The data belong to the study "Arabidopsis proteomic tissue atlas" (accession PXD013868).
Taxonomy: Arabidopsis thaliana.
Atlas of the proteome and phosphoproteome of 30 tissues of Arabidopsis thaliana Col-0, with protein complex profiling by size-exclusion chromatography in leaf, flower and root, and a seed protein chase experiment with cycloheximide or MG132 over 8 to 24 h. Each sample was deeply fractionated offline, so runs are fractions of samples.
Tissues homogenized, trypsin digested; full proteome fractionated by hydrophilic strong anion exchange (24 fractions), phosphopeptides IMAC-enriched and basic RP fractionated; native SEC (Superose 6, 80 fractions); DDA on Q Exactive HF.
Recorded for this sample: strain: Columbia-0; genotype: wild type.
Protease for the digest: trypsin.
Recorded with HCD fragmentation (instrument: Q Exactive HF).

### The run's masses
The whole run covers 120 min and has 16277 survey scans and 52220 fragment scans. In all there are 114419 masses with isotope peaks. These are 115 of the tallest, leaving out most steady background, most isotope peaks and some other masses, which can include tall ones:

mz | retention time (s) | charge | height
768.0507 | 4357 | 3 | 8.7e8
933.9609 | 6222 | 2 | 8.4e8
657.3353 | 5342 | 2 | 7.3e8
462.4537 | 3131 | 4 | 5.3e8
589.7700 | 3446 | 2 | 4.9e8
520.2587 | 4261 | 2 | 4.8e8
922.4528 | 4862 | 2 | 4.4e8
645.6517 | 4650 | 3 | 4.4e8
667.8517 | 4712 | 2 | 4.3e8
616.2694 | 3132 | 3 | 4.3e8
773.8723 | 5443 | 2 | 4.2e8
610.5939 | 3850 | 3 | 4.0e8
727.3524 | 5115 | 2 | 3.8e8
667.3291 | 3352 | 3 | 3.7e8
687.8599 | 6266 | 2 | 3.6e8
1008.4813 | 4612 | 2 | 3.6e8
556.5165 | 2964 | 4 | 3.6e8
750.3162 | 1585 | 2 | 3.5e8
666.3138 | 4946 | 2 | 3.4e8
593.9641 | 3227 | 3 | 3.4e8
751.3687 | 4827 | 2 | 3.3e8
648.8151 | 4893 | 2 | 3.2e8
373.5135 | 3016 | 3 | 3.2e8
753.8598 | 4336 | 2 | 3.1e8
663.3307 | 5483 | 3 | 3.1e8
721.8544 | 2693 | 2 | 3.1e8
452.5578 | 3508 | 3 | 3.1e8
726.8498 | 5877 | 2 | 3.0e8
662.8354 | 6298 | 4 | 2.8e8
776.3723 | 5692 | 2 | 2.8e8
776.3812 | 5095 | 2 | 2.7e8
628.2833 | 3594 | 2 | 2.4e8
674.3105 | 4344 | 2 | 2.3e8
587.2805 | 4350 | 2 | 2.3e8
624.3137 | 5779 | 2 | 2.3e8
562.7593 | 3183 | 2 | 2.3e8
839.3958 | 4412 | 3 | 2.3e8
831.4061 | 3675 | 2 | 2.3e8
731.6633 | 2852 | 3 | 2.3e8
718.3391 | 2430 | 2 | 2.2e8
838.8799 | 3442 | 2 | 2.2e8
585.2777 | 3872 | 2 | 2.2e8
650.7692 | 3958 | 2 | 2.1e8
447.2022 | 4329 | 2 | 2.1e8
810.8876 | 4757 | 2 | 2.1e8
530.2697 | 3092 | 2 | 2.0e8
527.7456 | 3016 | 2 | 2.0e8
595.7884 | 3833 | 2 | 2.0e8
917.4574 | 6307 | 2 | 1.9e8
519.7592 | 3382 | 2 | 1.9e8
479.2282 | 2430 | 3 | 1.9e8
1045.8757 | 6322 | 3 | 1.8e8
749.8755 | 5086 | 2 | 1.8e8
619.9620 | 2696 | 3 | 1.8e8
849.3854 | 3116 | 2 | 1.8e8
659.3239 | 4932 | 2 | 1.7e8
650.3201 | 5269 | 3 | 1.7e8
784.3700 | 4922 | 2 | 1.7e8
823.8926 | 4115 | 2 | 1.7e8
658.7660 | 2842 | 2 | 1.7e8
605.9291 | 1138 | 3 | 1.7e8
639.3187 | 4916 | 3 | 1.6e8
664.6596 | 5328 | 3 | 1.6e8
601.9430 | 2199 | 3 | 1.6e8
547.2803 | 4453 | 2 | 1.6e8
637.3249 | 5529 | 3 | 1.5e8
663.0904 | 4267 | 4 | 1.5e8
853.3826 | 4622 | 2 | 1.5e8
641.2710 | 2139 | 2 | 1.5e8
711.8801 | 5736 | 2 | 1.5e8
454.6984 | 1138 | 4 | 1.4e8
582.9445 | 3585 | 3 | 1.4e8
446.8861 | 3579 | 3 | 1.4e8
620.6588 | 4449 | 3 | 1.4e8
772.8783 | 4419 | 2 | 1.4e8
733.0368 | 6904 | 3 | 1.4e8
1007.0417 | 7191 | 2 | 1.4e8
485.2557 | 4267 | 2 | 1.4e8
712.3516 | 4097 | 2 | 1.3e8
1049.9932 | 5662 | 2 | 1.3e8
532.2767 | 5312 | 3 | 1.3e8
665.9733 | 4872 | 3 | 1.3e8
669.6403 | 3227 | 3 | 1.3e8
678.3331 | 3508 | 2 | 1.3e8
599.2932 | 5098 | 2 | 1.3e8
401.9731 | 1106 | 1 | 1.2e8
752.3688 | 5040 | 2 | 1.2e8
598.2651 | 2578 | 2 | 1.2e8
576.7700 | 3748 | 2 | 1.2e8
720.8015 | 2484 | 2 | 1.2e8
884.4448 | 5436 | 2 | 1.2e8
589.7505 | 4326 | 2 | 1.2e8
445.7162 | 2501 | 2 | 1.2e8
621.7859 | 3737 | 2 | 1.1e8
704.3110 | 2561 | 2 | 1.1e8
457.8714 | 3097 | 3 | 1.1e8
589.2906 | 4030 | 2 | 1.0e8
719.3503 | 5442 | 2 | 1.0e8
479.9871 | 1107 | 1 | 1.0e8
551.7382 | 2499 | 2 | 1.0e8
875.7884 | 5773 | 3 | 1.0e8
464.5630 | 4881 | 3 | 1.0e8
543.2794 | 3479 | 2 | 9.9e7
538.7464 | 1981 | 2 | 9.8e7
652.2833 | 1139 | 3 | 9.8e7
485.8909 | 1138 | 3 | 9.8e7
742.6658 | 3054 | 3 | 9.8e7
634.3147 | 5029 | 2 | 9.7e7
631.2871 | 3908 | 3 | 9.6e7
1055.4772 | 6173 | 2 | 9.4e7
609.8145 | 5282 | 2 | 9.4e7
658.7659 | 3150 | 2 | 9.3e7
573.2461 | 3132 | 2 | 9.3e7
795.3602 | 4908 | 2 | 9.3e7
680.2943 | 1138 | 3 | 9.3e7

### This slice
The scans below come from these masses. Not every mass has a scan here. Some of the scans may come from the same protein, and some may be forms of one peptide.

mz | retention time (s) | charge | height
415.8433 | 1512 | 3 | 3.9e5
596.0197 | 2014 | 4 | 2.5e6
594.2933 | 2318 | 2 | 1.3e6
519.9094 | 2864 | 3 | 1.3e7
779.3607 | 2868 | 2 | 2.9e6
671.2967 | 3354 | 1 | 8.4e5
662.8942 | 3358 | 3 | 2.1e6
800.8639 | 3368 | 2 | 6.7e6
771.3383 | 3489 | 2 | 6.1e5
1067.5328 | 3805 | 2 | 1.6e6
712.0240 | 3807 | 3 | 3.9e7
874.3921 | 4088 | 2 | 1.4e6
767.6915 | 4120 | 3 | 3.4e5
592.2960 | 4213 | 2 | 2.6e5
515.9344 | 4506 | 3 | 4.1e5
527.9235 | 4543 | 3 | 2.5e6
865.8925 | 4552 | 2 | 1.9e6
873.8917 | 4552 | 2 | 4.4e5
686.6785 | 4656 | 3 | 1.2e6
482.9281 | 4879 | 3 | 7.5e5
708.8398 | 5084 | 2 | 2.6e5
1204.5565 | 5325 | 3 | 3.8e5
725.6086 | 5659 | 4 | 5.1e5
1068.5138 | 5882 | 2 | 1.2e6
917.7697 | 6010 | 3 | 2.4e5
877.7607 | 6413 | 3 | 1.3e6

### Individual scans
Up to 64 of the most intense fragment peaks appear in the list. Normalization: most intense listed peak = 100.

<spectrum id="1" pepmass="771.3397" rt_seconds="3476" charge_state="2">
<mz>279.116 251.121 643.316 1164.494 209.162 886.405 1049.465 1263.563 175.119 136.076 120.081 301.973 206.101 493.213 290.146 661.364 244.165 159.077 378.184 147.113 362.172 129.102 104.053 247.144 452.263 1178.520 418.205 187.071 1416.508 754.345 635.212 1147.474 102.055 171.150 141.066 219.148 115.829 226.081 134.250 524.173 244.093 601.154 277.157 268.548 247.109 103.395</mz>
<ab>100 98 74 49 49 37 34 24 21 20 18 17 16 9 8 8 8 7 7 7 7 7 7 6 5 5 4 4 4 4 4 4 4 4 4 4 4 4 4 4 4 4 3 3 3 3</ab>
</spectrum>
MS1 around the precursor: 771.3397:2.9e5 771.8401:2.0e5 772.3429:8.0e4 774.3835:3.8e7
Assigned peaks: {"y1": 175.119, "y2": 290.146, "y3": 418.205, "y5": 643.316, "y7": 886.405, "y8": 1049.465, "y9": 1164.494, "y10": 1263.563, "b2": 279.116, "b3": 378.184, "b4": 493.213, "y6-H2O": 754.345, "y9-NH3": 1147.474, "a2": 251.121, "int. FV-CO": 219.148, "int. NE-H2O": 226.081, "int. NE": 244.093, "int. FV": 247.144, "int. FVD": 362.172, "imm E": 102.055, "imm M": 104.053, "imm F": 120.081, "imm Y": 136.076}
Proposed peptides:
#1 MFVDYNEPQQDR (secure, 99%)
Source protein: Aconitate hydratase 3, mitochondrial (ACO3, Q9SIB9)

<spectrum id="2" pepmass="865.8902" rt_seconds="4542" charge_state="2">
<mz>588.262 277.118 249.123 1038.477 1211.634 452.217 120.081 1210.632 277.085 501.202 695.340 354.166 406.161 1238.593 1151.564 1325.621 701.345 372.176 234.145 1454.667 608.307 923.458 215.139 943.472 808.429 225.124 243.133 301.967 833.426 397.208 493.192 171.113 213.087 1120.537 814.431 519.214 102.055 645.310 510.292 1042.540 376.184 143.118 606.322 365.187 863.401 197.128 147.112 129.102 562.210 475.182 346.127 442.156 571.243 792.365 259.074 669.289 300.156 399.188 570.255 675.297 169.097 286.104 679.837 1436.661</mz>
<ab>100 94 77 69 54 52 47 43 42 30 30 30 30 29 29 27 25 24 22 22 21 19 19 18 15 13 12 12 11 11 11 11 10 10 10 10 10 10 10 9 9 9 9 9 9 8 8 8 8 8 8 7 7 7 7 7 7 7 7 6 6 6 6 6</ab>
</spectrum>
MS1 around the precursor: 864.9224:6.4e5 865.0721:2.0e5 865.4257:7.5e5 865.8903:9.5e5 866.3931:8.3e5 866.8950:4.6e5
Assigned peaks: {"y1": 147.112, "y2": 234.145, "y3": 365.187, "y4": 452.217, "y6": 608.307, "y7": 695.340, "y8": 808.429, "y9": 923.458, "y10": 1038.477, "y11": 1151.564, "y12": 1238.593, "y13": 1325.621, "y14": 1454.667, "y15++": 792.365, "b2": 277.118, "b3": 406.161, "b4": 493.192, "y1-H2O": 129.102, "y14-H2O": 1436.661, "b4-H2O": 475.182, "b5-H2O": 562.210, "b6-H2O": 675.297, "a2": 249.123, "int. EES": 346.127, "imm E": 102.055, "imm F": 120.081}
Proposed peptides:
#1 FEESSIDDLSGVSMSK (secure, 99%)
Source protein: Receptor-like protein kinase HERK 1 (HERK1, Q9LX66)
Likely co-fragmented peptide: ELEM[Oxidation]PAVEILPDNDK [z=2] - b2 243.133, b3 372.176, y3 376.184, b4 519.214, y5 588.262, y6 701.345, y7 814.431, y8 943.472, y9 1042.540, y11 1210.632

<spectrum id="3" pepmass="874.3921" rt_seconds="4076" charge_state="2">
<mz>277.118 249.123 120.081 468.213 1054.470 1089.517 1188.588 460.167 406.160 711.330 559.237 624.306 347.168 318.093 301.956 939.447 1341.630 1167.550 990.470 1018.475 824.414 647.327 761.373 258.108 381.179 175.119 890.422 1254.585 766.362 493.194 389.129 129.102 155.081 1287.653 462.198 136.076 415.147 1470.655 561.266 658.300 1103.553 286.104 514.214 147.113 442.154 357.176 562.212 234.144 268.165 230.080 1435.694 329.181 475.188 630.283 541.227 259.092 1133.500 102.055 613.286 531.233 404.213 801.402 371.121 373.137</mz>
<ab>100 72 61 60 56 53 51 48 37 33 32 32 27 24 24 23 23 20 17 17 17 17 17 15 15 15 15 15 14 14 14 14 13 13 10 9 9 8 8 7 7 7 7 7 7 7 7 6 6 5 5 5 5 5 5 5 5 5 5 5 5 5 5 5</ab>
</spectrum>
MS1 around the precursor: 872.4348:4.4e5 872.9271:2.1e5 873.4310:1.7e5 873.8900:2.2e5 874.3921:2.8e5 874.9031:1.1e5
Assigned peaks: {"y1": 147.113, "y2": 234.144, "y3": 381.179, "y4": 468.213, "y6": 624.306, "y7": 711.330, "y8": 824.414, "y9": 939.447, "y10": 1054.470, "y11": 1167.550, "y12": 1254.585, "y13": 1341.630, "y14": 1470.655, "b2": 277.118, "b3": 406.160, "b4": 493.194, "y1-H2O": 129.102, "y4-CH4SO": 404.213, "y10-CH4SO": 990.470, "y11-CH4SO": 1103.553, "b4-H2O": 475.188, "b5-H2O": 562.212, "a2": 249.123, "int. EE": 259.092, "imm E": 102.055, "imm F": 120.081}
Proposed peptides:
#1 FEESSIDDLSGVSM[Oxidation]SK as its M+1 isotope (secure, 99%)
Source protein: Receptor-like protein kinase HERK 1 (HERK1, Q9LX66)

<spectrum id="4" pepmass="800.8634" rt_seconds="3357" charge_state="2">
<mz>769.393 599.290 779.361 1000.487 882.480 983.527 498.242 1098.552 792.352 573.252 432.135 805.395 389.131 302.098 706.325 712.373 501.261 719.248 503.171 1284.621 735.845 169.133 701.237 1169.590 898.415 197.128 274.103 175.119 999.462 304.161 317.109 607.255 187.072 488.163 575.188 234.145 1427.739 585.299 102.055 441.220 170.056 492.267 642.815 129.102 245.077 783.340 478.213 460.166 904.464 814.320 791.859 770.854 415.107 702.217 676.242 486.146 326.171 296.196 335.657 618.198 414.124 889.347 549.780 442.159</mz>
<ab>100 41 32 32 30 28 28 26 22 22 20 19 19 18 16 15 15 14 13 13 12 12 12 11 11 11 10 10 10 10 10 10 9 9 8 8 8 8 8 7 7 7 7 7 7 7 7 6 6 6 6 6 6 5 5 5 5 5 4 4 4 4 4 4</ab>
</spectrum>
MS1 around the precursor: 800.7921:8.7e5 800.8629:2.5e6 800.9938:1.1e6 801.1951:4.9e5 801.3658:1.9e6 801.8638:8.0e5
Assigned peaks: {"y1": 175.119, "y2": 304.161, "y3": 441.220, "y4": 498.242, "y5": 599.290, "y6": 712.373, "y7": 769.393, "y8": 882.480, "y9": 983.527, "y9++": 492.267, "y10": 1098.552, "y10++": 549.780, "y11": 1169.590, "y11++": 585.299, "y12": 1284.621, "y12++": 642.815, "y14++": 735.845, "b3": 317.109, "b4": 432.135, "b5": 503.171, "b6": 618.198, "b7": 719.248, "b9": 889.347, "b2-H2O": 170.056, "b4-H2O": 414.124, "b7-H2O": 701.237, "b8-H2O": 814.320, "precursor-H2O++": 791.859, "precursor-NH3++": 792.352, "int. GE": 187.072, "int. ED": 245.077, "int. GED": 302.098, "imm E": 102.055}
Proposed peptides:
#1 [Carbamyl]-SGEDADTLGLTGHER (probable, 85%)
#2 none of these (outside chance, 15%)
Source protein: Aconitate hydratase 3, mitochondrial (ACO3, Q9SIB9)

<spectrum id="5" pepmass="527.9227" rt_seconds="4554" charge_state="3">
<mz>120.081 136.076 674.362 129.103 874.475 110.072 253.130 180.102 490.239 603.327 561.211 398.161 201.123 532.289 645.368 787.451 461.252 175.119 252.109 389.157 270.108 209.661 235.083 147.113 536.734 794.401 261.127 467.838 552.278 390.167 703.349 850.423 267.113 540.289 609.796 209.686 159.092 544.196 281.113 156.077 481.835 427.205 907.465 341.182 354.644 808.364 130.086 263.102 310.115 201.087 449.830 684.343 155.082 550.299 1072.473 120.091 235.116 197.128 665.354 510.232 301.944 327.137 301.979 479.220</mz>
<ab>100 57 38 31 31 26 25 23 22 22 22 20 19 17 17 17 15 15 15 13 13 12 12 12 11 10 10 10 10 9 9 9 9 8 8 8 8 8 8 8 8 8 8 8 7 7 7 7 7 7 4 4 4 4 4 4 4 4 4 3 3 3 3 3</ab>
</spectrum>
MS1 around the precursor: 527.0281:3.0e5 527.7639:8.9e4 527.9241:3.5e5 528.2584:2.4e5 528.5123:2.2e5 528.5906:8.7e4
Assigned peaks: {"y1": 175.119, "y3": 490.239, "y4": 603.327, "y5": 674.362, "y6": 787.451, "y7": 874.475, "b2": 252.109, "b5": 561.211, "b5++": 281.113, "b6++": 354.644, "b7++": 398.161, "b2-NH3": 235.083, "b5-NH3": 544.196, "b7-H2O++": 389.157, "int. SL": 201.123, "int. HGD": 310.115, "imm H": 110.072, "imm F": 120.081, "imm W": 159.092}
Proposed peptides:
#1 NHGDHFSLALWER (secure, 99%)
Source protein: Brefeldin A-inhibited guanine nucleotide-exchange protein 3 (BIG3, Q9LPC5)

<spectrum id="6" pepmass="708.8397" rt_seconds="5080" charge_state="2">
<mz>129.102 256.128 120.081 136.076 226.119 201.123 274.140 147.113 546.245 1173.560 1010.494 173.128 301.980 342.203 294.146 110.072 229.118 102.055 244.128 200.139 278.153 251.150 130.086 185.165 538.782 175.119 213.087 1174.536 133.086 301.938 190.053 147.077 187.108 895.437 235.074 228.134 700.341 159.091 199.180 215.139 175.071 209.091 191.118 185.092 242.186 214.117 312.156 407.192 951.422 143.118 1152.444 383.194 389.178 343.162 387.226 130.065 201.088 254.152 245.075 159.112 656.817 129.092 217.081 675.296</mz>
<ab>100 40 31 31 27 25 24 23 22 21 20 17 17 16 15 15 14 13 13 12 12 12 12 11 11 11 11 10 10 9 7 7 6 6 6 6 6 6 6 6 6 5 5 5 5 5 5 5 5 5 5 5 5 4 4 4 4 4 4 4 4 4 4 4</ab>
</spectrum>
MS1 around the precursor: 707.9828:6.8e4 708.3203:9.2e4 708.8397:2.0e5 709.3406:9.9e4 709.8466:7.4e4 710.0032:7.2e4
Assigned peaks: {"y1": 147.113, "y2": 278.153, "y8": 1010.494, "y9": 1173.560, "b2": 244.128, "b3": 407.192, "y1-H2O": 129.102, "y1-NH3": 130.086, "b2-H2O": 226.119, "b3-H2O": 389.178, "int. LEV": 342.203, "imm E": 102.055, "imm F": 120.081, "imm Y": 136.076}
Proposed peptides:
#1 DKYDEFLEVMK (favoured, 65%)
#2 none of these (outside chance, 35%)
Source protein: Paired amphipathic helix protein Sin3-like 4 (SNL4, O04539), if the peptide is right

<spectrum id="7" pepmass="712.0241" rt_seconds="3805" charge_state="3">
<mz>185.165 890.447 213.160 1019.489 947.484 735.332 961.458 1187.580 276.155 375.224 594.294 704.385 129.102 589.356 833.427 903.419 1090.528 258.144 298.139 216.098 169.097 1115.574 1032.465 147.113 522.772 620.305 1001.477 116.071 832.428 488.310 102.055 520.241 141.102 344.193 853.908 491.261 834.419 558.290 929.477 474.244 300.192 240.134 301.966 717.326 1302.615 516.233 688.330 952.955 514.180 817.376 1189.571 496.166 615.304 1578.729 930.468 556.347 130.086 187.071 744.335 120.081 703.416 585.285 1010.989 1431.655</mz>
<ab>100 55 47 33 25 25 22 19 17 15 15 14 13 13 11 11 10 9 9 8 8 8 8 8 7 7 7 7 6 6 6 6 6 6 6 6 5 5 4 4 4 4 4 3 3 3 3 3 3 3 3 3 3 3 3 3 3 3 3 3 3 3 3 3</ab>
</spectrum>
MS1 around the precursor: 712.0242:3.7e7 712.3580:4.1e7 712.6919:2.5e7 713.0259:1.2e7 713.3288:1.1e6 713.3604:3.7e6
Assigned peaks: {"y1": 147.113, "y2": 276.155, "y3": 375.224, "y4": 488.310, "y5": 589.356, "y6": 704.385, "y7": 833.427, "y8": 890.447, "y9": 1019.489, "y10": 1090.528, "y11": 1187.580, "y11++": 594.294, "y12": 1302.615, "y13": 1431.655, "y14": 1578.729, "y15++": 853.908, "y17++": 961.458, "y18++": 1010.989, "b2": 213.160, "b3": 300.192, "b5": 556.347, "b6": 703.416, "b8": 947.484, "b8++": 474.244, "b9++": 522.772, "b10": 1115.574, "b10++": 558.290, "y1-H2O": 129.102, "y1-NH3": 130.086, "y2-H2O": 258.144, "y9-H2O": 1001.477, "y11-H2O++": 585.285, "b8-H2O": 929.477, "a2": 185.165, "int. PA-CO": 141.102, "int. PA": 169.097, "int. EG": 187.071, "int. SQ": 216.098, "int. PAE": 298.139, "int. SQK": 344.193, "int. SQKF": 491.261, "int. KFED": 520.241, "imm E": 102.055, "imm F": 120.081}
Proposed peptides:
#1 LVSQKFEDPAEGEDTLVEK (secure, 99%)
Source protein: V-type proton ATPase catalytic subunit A (VHA-A, O23654)

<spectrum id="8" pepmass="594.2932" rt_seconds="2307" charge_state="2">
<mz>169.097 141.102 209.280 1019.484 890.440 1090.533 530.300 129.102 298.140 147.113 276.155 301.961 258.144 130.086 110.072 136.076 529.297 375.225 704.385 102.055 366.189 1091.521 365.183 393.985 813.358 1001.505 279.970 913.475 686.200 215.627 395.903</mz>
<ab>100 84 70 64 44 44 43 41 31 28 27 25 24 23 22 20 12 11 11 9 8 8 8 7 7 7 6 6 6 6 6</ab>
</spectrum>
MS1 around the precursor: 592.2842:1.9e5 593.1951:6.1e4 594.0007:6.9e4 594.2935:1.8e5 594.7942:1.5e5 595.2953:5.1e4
Relative to scan 7, this peptide measures about 946.48 Da lighter. The peaks in common include that scan's y1, y2, y3, y6, y8, y9 and y10. Shifted by that mass: scan 7's b10 to 169.097 (b2 here).
Assigned peaks: {"y1": 147.113, "y2": 276.155, "y3": 375.225, "y6": 704.385, "y8": 890.440, "y9": 1019.484, "y10": 1090.533, "b2": 169.097, "b3": 298.140, "b8": 813.358, "y1-H2O": 129.102, "y1-NH3": 130.086, "y2-H2O": 258.144, "a2": 141.102, "imm E": 102.055}
Proposed peptides:
#1 PAEGEDTLVEK (secure, 99%)
Source protein: V-type proton ATPase catalytic subunit A (VHA-A, O23654)

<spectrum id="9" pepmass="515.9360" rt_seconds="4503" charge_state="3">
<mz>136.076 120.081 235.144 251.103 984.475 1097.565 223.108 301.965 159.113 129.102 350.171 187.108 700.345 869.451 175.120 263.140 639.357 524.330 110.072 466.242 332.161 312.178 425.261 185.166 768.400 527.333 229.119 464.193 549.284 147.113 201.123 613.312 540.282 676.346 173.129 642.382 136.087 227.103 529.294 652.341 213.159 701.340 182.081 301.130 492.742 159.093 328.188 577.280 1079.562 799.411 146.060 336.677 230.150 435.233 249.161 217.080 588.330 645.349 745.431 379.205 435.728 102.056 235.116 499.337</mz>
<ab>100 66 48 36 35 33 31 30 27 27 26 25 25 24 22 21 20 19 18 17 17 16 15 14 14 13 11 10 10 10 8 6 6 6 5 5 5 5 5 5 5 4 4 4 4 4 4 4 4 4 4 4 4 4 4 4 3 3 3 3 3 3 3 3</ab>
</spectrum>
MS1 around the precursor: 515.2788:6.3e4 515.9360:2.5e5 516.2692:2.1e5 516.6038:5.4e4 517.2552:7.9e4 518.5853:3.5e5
Assigned peaks: {"y1": 175.120, "y2": 312.178, "y3": 425.261, "y4": 524.330, "y5": 639.357, "y6": 768.400, "y7": 869.451, "y7++": 435.233, "y8": 984.475, "y8++": 492.742, "y9": 1097.565, "y9++": 549.284, "b2": 187.108, "b3": 350.171, "y9-H2O": 1079.562, "y9-H2O++": 540.282, "b3-H2O": 332.161, "a2": 159.113, "int. VL-CO": 185.166, "int. LD-CO": 201.123, "int. VL": 213.159, "int. DT": 217.080, "int. SY-CO": 223.108, "int. LD": 229.119, "int. YV-CO": 235.144, "int. SY": 251.103, "int. YV": 263.140, "int. VLD": 328.188, "imm E": 102.056, "imm H": 110.072, "imm Y": 136.076}
Proposed peptides:
#1 VSYVLDTEDVLHR (secure, 99%)
Source protein: Paired amphipathic helix protein Sin3-like 4 (SNL4, O04539)

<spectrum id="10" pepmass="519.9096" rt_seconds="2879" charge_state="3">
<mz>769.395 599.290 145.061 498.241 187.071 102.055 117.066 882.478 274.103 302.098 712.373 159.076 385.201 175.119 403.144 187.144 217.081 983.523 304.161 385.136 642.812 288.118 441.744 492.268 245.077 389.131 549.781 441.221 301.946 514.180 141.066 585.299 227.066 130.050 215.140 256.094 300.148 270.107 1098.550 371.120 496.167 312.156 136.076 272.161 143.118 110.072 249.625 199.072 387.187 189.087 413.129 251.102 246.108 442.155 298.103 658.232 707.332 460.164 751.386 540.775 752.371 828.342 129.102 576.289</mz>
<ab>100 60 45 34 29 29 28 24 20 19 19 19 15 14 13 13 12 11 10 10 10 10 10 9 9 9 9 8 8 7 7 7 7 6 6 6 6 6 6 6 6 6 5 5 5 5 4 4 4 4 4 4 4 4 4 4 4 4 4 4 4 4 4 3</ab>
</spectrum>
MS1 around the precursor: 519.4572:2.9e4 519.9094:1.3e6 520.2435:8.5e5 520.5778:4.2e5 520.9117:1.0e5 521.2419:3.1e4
Relative to scan 4, the neutral mass is about 43.01 Da lighter. The peaks in common include that scan's y7, y8, y9, y9++, y10, y10++, y11++ and y12++. Shifted by that mass: that scan's b3 to 274.103, b4 to 389.131, b5 to 460.164.
Assigned peaks: {"y1": 175.119, "y2": 304.161, "y3": 441.221, "y4": 498.241, "y4++": 249.625, "y5": 599.290, "y5++": 300.148, "y6": 712.373, "y7": 769.395, "y7++": 385.201, "y8": 882.478, "y8++": 441.744, "y9": 983.523, "y9++": 492.268, "y10": 1098.550, "y10++": 549.781, "y11++": 585.299, "y12++": 642.812, "y13++": 707.332, "b2": 145.061, "b3": 274.103, "b4": 389.131, "b5": 460.164, "y7-H2O": 751.386, "y7-NH3": 752.371, "y10-H2O++": 540.775, "y11-H2O++": 576.289, "b3-H2O": 256.094, "b4-H2O": 371.120, "b5-H2O": 442.155, "b7-H2O": 658.232, "b9-H2O": 828.342, "a2": 117.066, "a3": 246.108, "int. TG-H2O": 141.066, "int. TG": 159.076, "int. GE": 187.071, "int. TL-CO": 187.144, "int. DT-CO": 189.087, "int. DT-H2O": 199.072, "int. TL": 215.140, "int. DT": 217.081, "int. ED-H2O": 227.066, "int. ED": 245.077, "int. ADT-H2O": 270.107, "int. TLG": 272.161, "int. ADT": 288.118, "int. GED": 302.098, "int. DTLG": 387.187, "int. DADT": 403.144, "imm E": 102.055, "imm H": 110.072}
Proposed peptides:
#1 SGEDADTLGLTGHER (secure, 99%)
Source protein: Aconitate hydratase 3, mitochondrial (ACO3, Q9SIB9)

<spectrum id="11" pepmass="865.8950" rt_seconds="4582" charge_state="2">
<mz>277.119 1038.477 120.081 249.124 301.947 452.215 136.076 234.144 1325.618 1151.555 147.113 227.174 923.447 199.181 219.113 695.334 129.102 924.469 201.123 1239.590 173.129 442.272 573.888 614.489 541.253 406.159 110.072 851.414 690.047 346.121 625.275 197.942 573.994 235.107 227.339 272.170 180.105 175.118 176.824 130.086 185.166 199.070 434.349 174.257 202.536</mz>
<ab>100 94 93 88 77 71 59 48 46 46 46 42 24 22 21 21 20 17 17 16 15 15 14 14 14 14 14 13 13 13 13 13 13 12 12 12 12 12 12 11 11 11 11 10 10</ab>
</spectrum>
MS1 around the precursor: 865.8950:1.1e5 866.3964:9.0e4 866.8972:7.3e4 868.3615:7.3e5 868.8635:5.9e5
The same precursor as scan 2. The peaks in common include scan 2's y1, y2, y4, y7, y9, y10, y11 and y13.
Assigned peaks: {"y1": 147.113, "y2": 234.144, "y4": 452.215, "y7": 695.334, "y9": 923.447, "y10": 1038.477, "y11": 1151.555, "y13": 1325.618, "b2": 277.119, "b3": 406.159, "y1-H2O": 129.102, "y1-NH3": 130.086, "a2": 249.124, "int. SI-CO": 173.129, "int. SI": 201.123, "int. EES": 346.121, "imm F": 120.081}
Proposed peptides:
#1 FEESSIDDLSGVSMSK (secure, 99%)
Source protein: Receptor-like protein kinase HERK 1 (HERK1, Q9LX66)

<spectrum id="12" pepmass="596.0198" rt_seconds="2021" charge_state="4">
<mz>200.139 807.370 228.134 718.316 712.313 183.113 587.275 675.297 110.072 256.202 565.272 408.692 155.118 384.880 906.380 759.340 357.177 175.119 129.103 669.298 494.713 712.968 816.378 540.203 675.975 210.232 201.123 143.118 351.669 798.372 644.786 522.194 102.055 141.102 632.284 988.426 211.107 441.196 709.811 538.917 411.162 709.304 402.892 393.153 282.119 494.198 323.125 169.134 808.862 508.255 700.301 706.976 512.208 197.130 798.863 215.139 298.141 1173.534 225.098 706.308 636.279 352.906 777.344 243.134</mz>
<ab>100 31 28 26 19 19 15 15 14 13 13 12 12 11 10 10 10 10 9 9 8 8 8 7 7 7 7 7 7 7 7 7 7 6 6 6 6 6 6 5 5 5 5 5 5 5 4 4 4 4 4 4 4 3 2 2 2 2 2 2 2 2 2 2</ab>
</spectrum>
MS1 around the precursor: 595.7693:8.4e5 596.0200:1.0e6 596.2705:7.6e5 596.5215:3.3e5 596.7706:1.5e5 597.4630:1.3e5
Assigned peaks: {"y1": 175.119, "y4": 508.255, "y5": 565.272, "y6++": 351.669, "y7": 759.340, "y8": 816.378, "y8++": 408.692, "y10": 988.426, "y10++": 494.713, "y12": 1173.534, "y12++": 587.275, "y13++": 644.786, "y14++": 709.304, "y16++": 807.370, "y19+++": 632.284, "y20+++": 675.297, "y21+++": 718.316, "b2": 228.134, "b3": 357.177, "y8-H2O": 798.372, "y13-NH3++": 636.279, "y14-H2O++": 700.301, "y16-NH3++": 798.863, "b2-NH3": 211.107, "a2": 200.139, "int. PV-CO": 169.134, "int. PV": 197.130, "int. LE-CO": 215.139, "int. SH": 225.098, "int. LE": 243.134, "int. GSH": 282.119, "int. EGSH": 411.162, "int. PVEN[Deamidated]": 441.196, "imm E": 102.055, "imm H": 110.072, "y14++ 13C": 709.811}
Proposed peptides:
#1 NLEEGSHPVEN[Deamidated]GKGDGGHGGFER as its M+1 isotope (probable, 90%)
Source protein: Brefeldin A-inhibited guanine nucleotide-exchange protein 3 (BIG3, Q9LPC5)

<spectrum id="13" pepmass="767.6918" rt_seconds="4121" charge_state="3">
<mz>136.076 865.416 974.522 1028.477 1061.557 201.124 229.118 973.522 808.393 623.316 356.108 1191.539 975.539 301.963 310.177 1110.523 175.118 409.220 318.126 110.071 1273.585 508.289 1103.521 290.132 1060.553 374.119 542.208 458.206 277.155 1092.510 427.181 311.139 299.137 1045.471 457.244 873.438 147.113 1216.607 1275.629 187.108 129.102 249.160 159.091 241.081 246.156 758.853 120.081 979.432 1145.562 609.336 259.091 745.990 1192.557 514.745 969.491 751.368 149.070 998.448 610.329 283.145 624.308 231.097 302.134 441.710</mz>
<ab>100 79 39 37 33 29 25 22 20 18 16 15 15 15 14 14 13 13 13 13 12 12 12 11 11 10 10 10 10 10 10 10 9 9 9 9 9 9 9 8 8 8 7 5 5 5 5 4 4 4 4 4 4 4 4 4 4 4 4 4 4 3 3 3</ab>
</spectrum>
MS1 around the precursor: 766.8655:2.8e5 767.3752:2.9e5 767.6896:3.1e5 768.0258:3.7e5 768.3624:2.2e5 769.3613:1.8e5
Assigned peaks: {"y1": 175.118, "y2": 246.156, "y3": 409.220, "y4": 508.289, "y5": 623.316, "y6": 751.368, "y7": 808.393, "y8": 865.416, "y9": 1028.477, "y9++": 514.745, "y10": 1191.539, "b2": 229.118, "b10": 1110.523, "b11": 1273.585, "b9-H2O": 979.432, "b10-H2O": 1092.510, "a2": 201.124, "int. LY-CO": 249.160, "int. LY": 277.155, "imm H": 110.071, "imm Y": 136.076}
Proposed peptides:
#1 VEPC[Carbamidomethyl]HLSSSLYYGGQDVYAR (secure, 99%)
Source protein: hypothetical protein (AT9943_LOCUS22569, A0A7G2FHE4)

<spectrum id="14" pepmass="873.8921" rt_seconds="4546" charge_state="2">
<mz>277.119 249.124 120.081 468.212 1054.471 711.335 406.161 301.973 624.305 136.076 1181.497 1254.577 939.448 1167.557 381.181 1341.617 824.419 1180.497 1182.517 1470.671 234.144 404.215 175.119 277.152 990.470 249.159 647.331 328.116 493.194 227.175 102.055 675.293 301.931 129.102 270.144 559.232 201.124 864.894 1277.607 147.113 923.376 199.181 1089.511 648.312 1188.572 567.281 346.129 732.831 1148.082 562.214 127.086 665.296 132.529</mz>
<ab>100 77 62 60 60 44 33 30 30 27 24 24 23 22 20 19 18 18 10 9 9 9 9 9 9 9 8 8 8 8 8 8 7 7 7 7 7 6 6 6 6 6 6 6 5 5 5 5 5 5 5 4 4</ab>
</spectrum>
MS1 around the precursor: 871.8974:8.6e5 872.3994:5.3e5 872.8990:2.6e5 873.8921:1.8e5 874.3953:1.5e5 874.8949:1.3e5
Relative to scan 11, the neutral mass is about 15.99 Da heavier. Recurring here: that scan's b2, b3, y1 and y2. Moved by the same mass: scan 11's y4 to 468.212, y7 to 711.335, y9 to 939.448, y10 to 1054.471, y11 to 1167.557.
Assigned peaks: {"y1": 147.113, "y2": 234.144, "y3": 381.181, "y4": 468.212, "y5": 567.281, "y6": 624.305, "y7": 711.335, "y8": 824.419, "y9": 939.448, "y10": 1054.471, "y11": 1167.557, "y12": 1254.577, "y13": 1341.617, "y14": 1470.671, "b2": 277.119, "b3": 406.161, "b4": 493.194, "b11": 1180.497, "y1-H2O": 129.102, "y4-CH4SO": 404.215, "y10-CH4SO": 990.470, "b5-H2O": 562.214, "b6-H2O": 675.293, "a2": 249.124, "precursor-H2O++": 864.894, "int. SI": 201.124, "imm E": 102.055, "imm F": 120.081, "b11 13C": 1181.497}
Proposed peptides:
#1 FEESSIDDLSGVSM[Oxidation]SK (secure, 99%)
Source protein: Receptor-like protein kinase HERK 1 (HERK1, Q9LX66)

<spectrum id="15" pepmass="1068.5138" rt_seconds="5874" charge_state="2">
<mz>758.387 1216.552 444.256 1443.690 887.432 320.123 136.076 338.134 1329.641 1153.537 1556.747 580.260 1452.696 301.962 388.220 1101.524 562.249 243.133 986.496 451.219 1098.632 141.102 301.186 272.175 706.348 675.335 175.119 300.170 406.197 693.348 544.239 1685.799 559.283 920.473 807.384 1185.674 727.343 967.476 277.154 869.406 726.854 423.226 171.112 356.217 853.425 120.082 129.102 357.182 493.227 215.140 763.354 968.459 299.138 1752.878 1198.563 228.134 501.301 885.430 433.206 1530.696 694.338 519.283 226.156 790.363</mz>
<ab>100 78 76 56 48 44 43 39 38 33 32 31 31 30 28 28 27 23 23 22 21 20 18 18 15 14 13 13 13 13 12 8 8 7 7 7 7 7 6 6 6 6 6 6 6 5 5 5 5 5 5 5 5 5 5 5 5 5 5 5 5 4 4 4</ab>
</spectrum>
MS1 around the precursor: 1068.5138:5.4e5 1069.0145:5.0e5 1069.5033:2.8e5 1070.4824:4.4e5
Assigned peaks: {"y3": 301.186, "y4": 388.220, "y5": 501.301, "y7": 758.387, "y8": 887.432, "y9": 986.496, "y10": 1101.524, "y11": 1216.552, "y12": 1329.641, "y13": 1443.690, "y14": 1556.747, "y15": 1685.799, "b3": 338.134, "b4": 451.219, "b5": 580.260, "b6": 693.348, "b7": 807.384, "b8": 920.473, "y1-H2O": 129.102, "y2-H2O": 226.156, "y8-H2O": 869.406, "y11-H2O": 1198.563, "b3-H2O": 320.123, "b4-H2O": 433.206, "b5-H2O": 562.249, "b6-H2O": 675.335, "b7-NH3": 790.363, "a4": 423.226, "int. LE-CO": 215.140, "int. LN": 228.134, "int. LE": 243.133, "int. YL": 277.154, "int. LEL": 356.217, "int. YLE": 406.197, "int. SYLE": 493.227, "int. YLEL": 519.283, "imm Y": 136.076}
Proposed peptides:
#1 SSYLELNLDDVEPC[Carbamidomethyl]ISGPK (secure, 99%)
Source protein: Aconitate hydratase 3, mitochondrial (ACO3, Q9SIB9)

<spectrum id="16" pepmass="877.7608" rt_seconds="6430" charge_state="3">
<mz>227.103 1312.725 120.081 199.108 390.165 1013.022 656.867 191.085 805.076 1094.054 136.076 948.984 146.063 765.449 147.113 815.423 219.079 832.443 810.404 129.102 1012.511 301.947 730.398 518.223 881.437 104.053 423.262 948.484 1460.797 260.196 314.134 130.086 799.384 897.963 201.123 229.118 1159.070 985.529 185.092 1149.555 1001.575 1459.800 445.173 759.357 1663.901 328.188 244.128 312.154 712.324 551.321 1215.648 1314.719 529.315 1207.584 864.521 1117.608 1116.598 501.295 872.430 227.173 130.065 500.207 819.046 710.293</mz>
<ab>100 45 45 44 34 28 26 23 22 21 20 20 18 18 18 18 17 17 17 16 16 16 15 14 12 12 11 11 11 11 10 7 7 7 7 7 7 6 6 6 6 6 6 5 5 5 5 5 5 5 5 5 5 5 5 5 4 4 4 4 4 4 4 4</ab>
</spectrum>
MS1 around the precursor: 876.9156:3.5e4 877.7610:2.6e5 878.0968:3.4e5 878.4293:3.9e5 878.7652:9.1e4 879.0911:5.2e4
Assigned peaks: {"y1": 147.113, "y2": 260.196, "y3": 423.262, "y4": 551.321, "y6": 765.449, "y7": 864.521, "y8": 1001.575, "y8++": 501.295, "y9": 1116.598, "y11": 1312.725, "y11++": 656.867, "y12": 1459.800, "y12++": 730.398, "y14": 1663.901, "y14++": 832.443, "y15++": 897.963, "y16++": 948.484, "y18++": 1012.511, "y19++": 1094.054, "b2": 219.079, "b4": 445.173, "y1-H2O": 129.102, "y1-NH3": 130.086, "y20-H2O++": 1149.555, "a2": 191.085, "int. SP": 185.092, "int. PE-CO": 199.108, "int. VT": 201.123, "int. PE": 227.103, "int. PVD": 312.154, "int. SPE": 314.134, "int. PEY": 390.165, "int. PEYGA": 518.223, "imm M": 104.053, "imm F": 120.081, "imm Y": 136.076, "y16++ 13C": 948.984, "y18++ 13C": 1013.022, "y9 13C": 1117.608}
Proposed peptides:
#1 MSPEYGATMGFFPVDHVTLQYLK (secure, 99%)
Source protein: Aconitate hydratase 3, mitochondrial (ACO3, Q9SIB9)

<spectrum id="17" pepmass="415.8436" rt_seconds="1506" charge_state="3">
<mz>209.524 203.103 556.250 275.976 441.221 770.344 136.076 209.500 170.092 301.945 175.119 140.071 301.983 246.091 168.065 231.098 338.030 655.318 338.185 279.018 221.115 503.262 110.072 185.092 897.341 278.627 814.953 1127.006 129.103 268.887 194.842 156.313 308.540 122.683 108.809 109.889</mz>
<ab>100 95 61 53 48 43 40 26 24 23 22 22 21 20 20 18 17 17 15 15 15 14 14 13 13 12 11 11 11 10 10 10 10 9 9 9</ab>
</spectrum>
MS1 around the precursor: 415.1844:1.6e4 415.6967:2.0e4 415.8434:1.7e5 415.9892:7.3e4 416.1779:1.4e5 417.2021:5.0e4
Assigned peaks: {"y1": 175.119, "y3": 441.221, "y3++": 221.115, "y4": 556.250, "y4++": 278.627, "y5": 655.318, "y6": 770.344, "b2": 231.098, "a2": 203.103, "imm H": 110.072}
Proposed peptides:
#1 TENMDVDHER (secure, 99%)
Source protein: Paired amphipathic helix protein Sin3-like 4 (SNL4, O04539)

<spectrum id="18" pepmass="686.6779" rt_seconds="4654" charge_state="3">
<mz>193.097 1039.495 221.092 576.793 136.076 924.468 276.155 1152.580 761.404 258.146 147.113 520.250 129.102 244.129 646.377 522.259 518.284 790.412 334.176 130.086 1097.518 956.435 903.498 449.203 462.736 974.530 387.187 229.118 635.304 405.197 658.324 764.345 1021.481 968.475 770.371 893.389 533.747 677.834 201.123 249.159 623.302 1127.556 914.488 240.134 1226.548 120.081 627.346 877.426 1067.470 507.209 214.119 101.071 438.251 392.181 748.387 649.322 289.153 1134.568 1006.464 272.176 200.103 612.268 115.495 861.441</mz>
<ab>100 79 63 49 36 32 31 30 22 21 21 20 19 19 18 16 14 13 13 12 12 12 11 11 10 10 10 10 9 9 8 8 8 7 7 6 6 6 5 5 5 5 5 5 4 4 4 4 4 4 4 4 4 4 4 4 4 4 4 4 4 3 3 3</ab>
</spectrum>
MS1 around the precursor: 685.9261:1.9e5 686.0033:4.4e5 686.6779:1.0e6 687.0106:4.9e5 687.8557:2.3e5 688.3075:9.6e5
Assigned peaks: {"y1": 147.113, "y4": 522.259, "y5": 623.302, "y6": 770.371, "y8": 956.435, "b5": 627.346, "b6": 790.412, "b7": 903.498, "b8": 974.530, "y1-H2O": 129.102, "y1-NH3": 130.086, "y2-H2O": 244.129, "y9-NH3": 1067.470, "y9-H2O++": 533.747, "int. DYL": 392.181, "imm Q": 101.071, "imm F": 120.081, "imm Y": 136.076}
Proposed peptides:
#1 LLREDYLAQN[Deamidated]AFTPYDK (probable, 95%)
Source protein: V-type proton ATPase catalytic subunit A (VHA-A, O23654)

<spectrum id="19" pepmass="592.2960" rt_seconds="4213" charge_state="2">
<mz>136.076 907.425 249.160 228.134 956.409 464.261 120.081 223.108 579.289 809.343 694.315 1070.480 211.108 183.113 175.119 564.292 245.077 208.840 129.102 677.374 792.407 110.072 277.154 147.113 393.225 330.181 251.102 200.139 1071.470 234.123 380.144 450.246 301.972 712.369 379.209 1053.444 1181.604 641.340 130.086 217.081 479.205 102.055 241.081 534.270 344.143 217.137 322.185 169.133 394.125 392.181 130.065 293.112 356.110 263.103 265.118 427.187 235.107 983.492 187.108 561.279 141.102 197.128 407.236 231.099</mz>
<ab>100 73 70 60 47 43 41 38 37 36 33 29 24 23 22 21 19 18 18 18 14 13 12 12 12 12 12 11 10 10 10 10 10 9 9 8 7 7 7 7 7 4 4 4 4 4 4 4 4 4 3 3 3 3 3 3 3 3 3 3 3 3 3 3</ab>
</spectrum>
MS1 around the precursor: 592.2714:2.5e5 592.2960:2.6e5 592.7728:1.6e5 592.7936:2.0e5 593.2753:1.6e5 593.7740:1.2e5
Assigned peaks: {"y1": 175.119, "y2": 322.185, "y3": 379.209, "y4": 450.246, "y5": 564.292, "y6": 677.374, "y7": 792.407, "y8": 907.425, "y9": 1070.480, "b2": 277.154, "b3": 392.181, "a2": 249.160, "int. LN-CO": 200.139, "int. LN": 228.134, "int. DDL": 344.143, "int. YDD": 394.125, "imm F": 120.081, "imm Y": 136.076}
Proposed peptides:
#1 LYDDLNAGFR (probable, 90%)
Source protein: V-type proton ATPase catalytic subunit A (VHA-A, O23654)

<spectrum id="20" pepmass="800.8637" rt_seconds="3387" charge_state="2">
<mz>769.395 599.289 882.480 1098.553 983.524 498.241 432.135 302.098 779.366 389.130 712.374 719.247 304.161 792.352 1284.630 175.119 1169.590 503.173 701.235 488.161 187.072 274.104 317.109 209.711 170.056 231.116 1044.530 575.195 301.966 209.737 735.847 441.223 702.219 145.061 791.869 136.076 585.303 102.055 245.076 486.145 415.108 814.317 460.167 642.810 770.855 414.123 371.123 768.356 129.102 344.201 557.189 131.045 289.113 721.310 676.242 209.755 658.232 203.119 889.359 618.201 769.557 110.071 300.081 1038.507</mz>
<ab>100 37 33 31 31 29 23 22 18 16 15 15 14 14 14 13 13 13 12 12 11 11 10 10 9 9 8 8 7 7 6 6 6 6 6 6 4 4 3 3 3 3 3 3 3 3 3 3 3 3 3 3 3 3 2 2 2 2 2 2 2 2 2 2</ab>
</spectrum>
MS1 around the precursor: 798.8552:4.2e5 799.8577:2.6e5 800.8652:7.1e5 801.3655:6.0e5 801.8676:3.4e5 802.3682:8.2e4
The same precursor as scan 4. Recurring here: that scan's y8, y9, y10, y11, y11++, y12, y12++ and y14++.
Assigned peaks: {"y1": 175.119, "y2": 304.161, "y3": 441.223, "y4": 498.241, "y5": 599.289, "y6": 712.374, "y7": 769.395, "y8": 882.480, "y9": 983.524, "y10": 1098.553, "y11": 1169.590, "y11++": 585.303, "y12": 1284.630, "y12++": 642.810, "y14++": 735.847, "b1": 131.045, "b3": 317.109, "b4": 432.135, "b5": 503.173, "b6": 618.201, "b7": 719.247, "b9": 889.359, "b2-H2O": 170.056, "b4-H2O": 414.123, "b7-H2O": 701.235, "b8-H2O": 814.317, "a3": 289.113, "precursor-NH3++": 792.352, "int. GE": 187.072, "int. ED": 245.076, "int. GED": 302.098, "imm E": 102.055, "imm H": 110.071}
Proposed peptides:
#1 [Carbamyl]-SGEDADTLGLTGHER (probable, 90%)
Source protein: Aconitate hydratase 3, mitochondrial (ACO3, Q9SIB9)

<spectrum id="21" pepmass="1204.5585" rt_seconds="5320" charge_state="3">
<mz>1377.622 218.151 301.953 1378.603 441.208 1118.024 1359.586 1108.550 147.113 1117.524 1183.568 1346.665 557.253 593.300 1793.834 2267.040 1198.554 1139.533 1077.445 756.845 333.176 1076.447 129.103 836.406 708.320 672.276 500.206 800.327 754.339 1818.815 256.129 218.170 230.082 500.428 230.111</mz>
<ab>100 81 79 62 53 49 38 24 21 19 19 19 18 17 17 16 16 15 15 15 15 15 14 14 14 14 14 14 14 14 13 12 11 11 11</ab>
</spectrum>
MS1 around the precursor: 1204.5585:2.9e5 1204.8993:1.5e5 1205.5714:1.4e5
Assigned peaks: {"y1": 147.113, "y2": 218.151, "y3": 333.176, "y5": 593.300, "y6": 708.320, "y7": 836.406, "y10": 1139.533, "y16": 1793.834, "y21++": 1117.524, "b6": 557.253, "b7": 672.276, "b9": 800.327, "b11": 1076.447, "b14": 1377.622, "y1-H2O": 129.103, "b14-H2O": 1359.586, "precursor-NH3+++": 1198.554, "int. PGT": 256.129, "int. PGTAN": 441.208, "b11 13C": 1077.445, "y21++ 13C": 1118.024}
Proposed peptides:
#1 GTFGGHDGAFETSLPGTANPTDLLDSTDKDM[Oxidation]LDAK as its M+1 isotope (favoured, 65%)
#2 GTFGGHDGAFETSLPGTAN[Deamidated]PTDLLDSTDKDM[Oxidation]LDAK (outside chance, 25%)
The 1 Da shift has two readings: isotope or deamidation.
Source protein: Brefeldin A-inhibited guanine nucleotide-exchange protein 3 (BIG3, Q9LPC5)

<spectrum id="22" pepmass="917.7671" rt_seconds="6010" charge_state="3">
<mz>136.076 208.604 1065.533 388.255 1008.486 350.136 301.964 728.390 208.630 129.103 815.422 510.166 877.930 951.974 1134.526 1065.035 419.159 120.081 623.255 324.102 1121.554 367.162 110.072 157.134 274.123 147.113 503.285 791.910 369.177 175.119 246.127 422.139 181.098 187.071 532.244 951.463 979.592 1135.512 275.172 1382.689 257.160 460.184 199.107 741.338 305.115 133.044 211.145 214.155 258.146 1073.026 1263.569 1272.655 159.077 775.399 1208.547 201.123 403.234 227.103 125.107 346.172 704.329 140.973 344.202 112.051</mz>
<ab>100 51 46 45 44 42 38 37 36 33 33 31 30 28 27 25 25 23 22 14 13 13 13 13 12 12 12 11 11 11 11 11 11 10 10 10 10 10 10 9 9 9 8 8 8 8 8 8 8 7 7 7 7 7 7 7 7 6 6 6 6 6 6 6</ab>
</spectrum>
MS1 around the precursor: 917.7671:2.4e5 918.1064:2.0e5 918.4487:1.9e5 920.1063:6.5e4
Assigned peaks: {"y1": 147.113, "y2": 275.172, "y3": 388.255, "y4": 503.285, "y7": 728.390, "y8": 815.422, "y13": 1382.689, "y15++": 791.910, "y17++": 877.930, "y18++": 951.463, "y19++": 1008.486, "y20++": 1065.035, "y21++": 1121.554, "b2": 187.071, "b3": 350.136, "b4": 510.166, "b5": 623.255, "y1-H2O": 129.103, "y2-H2O": 257.160, "y2-NH3": 258.146, "a2": 159.077, "int. SI": 201.123, "int. C[Carbamidomethyl]L-CO": 246.127, "int. C[Carbamidomethyl]L": 274.123, "int. YC[Carbamidomethyl]": 324.102, "imm H": 110.072, "imm F": 120.081, "imm C(cam)": 133.044, "imm Y": 136.076, "y20++ 13C": 1065.533}
Proposed peptides:
#1 DAYC[Carbamidomethyl]LLNFGDSITTDHISPAGN[Deamidated]IQK (secure, 98%)
Source protein: Aconitate hydratase 3, mitochondrial (ACO3, Q9SIB9)

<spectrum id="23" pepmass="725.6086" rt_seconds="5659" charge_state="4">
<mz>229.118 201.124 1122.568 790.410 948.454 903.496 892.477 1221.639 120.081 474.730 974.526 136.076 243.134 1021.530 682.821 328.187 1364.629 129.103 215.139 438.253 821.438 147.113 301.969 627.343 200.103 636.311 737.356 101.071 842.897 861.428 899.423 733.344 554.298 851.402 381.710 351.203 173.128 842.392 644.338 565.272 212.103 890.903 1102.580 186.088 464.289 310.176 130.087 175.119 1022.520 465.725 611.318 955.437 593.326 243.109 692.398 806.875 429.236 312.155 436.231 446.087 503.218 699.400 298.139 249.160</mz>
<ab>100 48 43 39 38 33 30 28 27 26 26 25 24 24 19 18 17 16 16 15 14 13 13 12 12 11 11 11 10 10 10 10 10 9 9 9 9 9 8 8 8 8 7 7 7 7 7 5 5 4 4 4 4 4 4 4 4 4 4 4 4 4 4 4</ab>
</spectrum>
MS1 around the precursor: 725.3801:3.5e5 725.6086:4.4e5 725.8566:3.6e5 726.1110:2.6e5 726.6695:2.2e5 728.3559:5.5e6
Relative to scan 18, the neutral mass is about 841.39 Da heavier. Shared peaks include that scan's b5, b6, b7, b8 and y1.
Assigned peaks: {"y1": 147.113, "y2": 310.176, "y4": 554.298, "y10": 1364.629, "y10++": 682.821, "y11++": 733.344, "y12++": 806.875, "y13++": 842.392, "y14++": 899.423, "b5": 627.343, "b6": 790.410, "b7": 903.496, "b8": 974.526, "b9": 1102.580, "b11++": 644.338, "y1-H2O": 129.103, "y1-NH3": 130.087, "y14-NH3++": 890.903, "imm Q": 101.071, "imm F": 120.081, "imm Y": 136.076, "y13++ 13C": 842.897}
Proposed peptides:
#1 LLREDYLAQNAFTPYDKFC[Carbamidomethyl]PFYK (secure, 99%)
Source protein: V-type proton ATPase catalytic subunit A (VHA-A, O23654)
Likely co-fragmented peptide: VEVTEAEVELGFK [z=2] - b2 229.118, b3 328.187, y3 351.203, b4 429.236, y4 464.289, y5 593.326, y6 692.398, y7 821.438, y8 892.477, y10 1122.568, y11 1221.639

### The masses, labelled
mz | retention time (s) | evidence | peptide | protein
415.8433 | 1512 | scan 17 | TENMDVDHER | SNL4
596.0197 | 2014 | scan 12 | NLEEGSHPVEN[Deamidated]GKGDGGHGGFER as its M+1 isotope | BIG3
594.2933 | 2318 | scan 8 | PAEGEDTLVEK | VHA-A
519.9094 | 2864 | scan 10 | SGEDADTLGLTGHER | ACO3
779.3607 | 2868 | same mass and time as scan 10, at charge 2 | SGEDADTLGLTGHER | ACO3
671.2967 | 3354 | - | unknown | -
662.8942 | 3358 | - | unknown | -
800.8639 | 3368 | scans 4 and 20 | [Carbamyl]-SGEDADTLGLTGHER | ACO3
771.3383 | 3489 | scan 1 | MFVDYNEPQQDR | ACO3
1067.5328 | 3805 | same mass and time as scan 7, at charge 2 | LVSQKFEDPAEGEDTLVEK | VHA-A
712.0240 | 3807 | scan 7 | LVSQKFEDPAEGEDTLVEK | VHA-A
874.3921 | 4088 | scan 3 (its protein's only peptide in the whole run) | FEESSIDDLSGVSM[Oxidation]SK as its M+1 isotope | HERK1 (rests on one peptide)
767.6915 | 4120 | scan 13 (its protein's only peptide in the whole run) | VEPC[Carbamidomethyl]HLSSSLYYGGQDVYAR | hypothetical protein (A0A7G2FHE4) (rests on one peptide)
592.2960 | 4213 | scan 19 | LYDDLNAGFR | VHA-A
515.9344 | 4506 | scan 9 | VSYVLDTEDVLHR | SNL4
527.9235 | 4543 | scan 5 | NHGDHFSLALWER | BIG3
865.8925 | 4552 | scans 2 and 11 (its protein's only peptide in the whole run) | FEESSIDDLSGVSMSK | HERK1 (rests on one peptide)
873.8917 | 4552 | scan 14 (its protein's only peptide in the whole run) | FEESSIDDLSGVSM[Oxidation]SK | HERK1 (rests on one peptide)
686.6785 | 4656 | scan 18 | LLREDYLAQN[Deamidated]AFTPYDK | VHA-A
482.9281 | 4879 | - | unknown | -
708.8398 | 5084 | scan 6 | DKYDEFLEVMK (uncertain) | SNL4, if the peptide is right
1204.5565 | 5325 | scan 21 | GTFGGHDGAFETSLPGTANPTDLLDSTDKDM[Oxidation]LDAK as its M+1 isotope (uncertain) | BIG3
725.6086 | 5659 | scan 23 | LLREDYLAQNAFTPYDKFC[Carbamidomethyl]PFYK | VHA-A
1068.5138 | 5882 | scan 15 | SSYLELNLDDVEPC[Carbamidomethyl]ISGPK | ACO3
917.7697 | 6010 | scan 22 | DAYC[Carbamidomethyl]LLNFGDSITTDHISPAGN[Deamidated]IQK | ACO3
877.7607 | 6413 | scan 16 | MSPEYGATMGFFPVDHVTLQYLK | ACO3

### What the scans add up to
- Scans 1, 4, 10, 15, 16, 20 and 22: 5 peptides of Aconitate hydratase 3, mitochondrial (ACO3, Q9SIB9). These scans cover residues 395-417, 438-449, 452-470, 760-784 and 917-931 of its 990 residues.
- Scans 5, 12 and 21: 3 peptides of Brefeldin A-inhibited guanine nucleotide-exchange protein 3 (BIG3, Q9LPC5). These scans cover residues 265-299, 563-585 and 1363-1375 of its 1750 residues.
- Scans 7, 8, 18, 19 and 23: 5 peptides of V-type proton ATPase catalytic subunit A (VHA-A, O23654). These scans cover residues 517-539, 585-603 and 607-616 of its 623 residues.
- Scans 9 and 17: 2 peptides of Paired amphipathic helix protein Sin3-like 4 (SNL4, O04539). These scans cover residues 212-221 and 1274-1286 of its 1326 residues. Scan 6 may belong here too.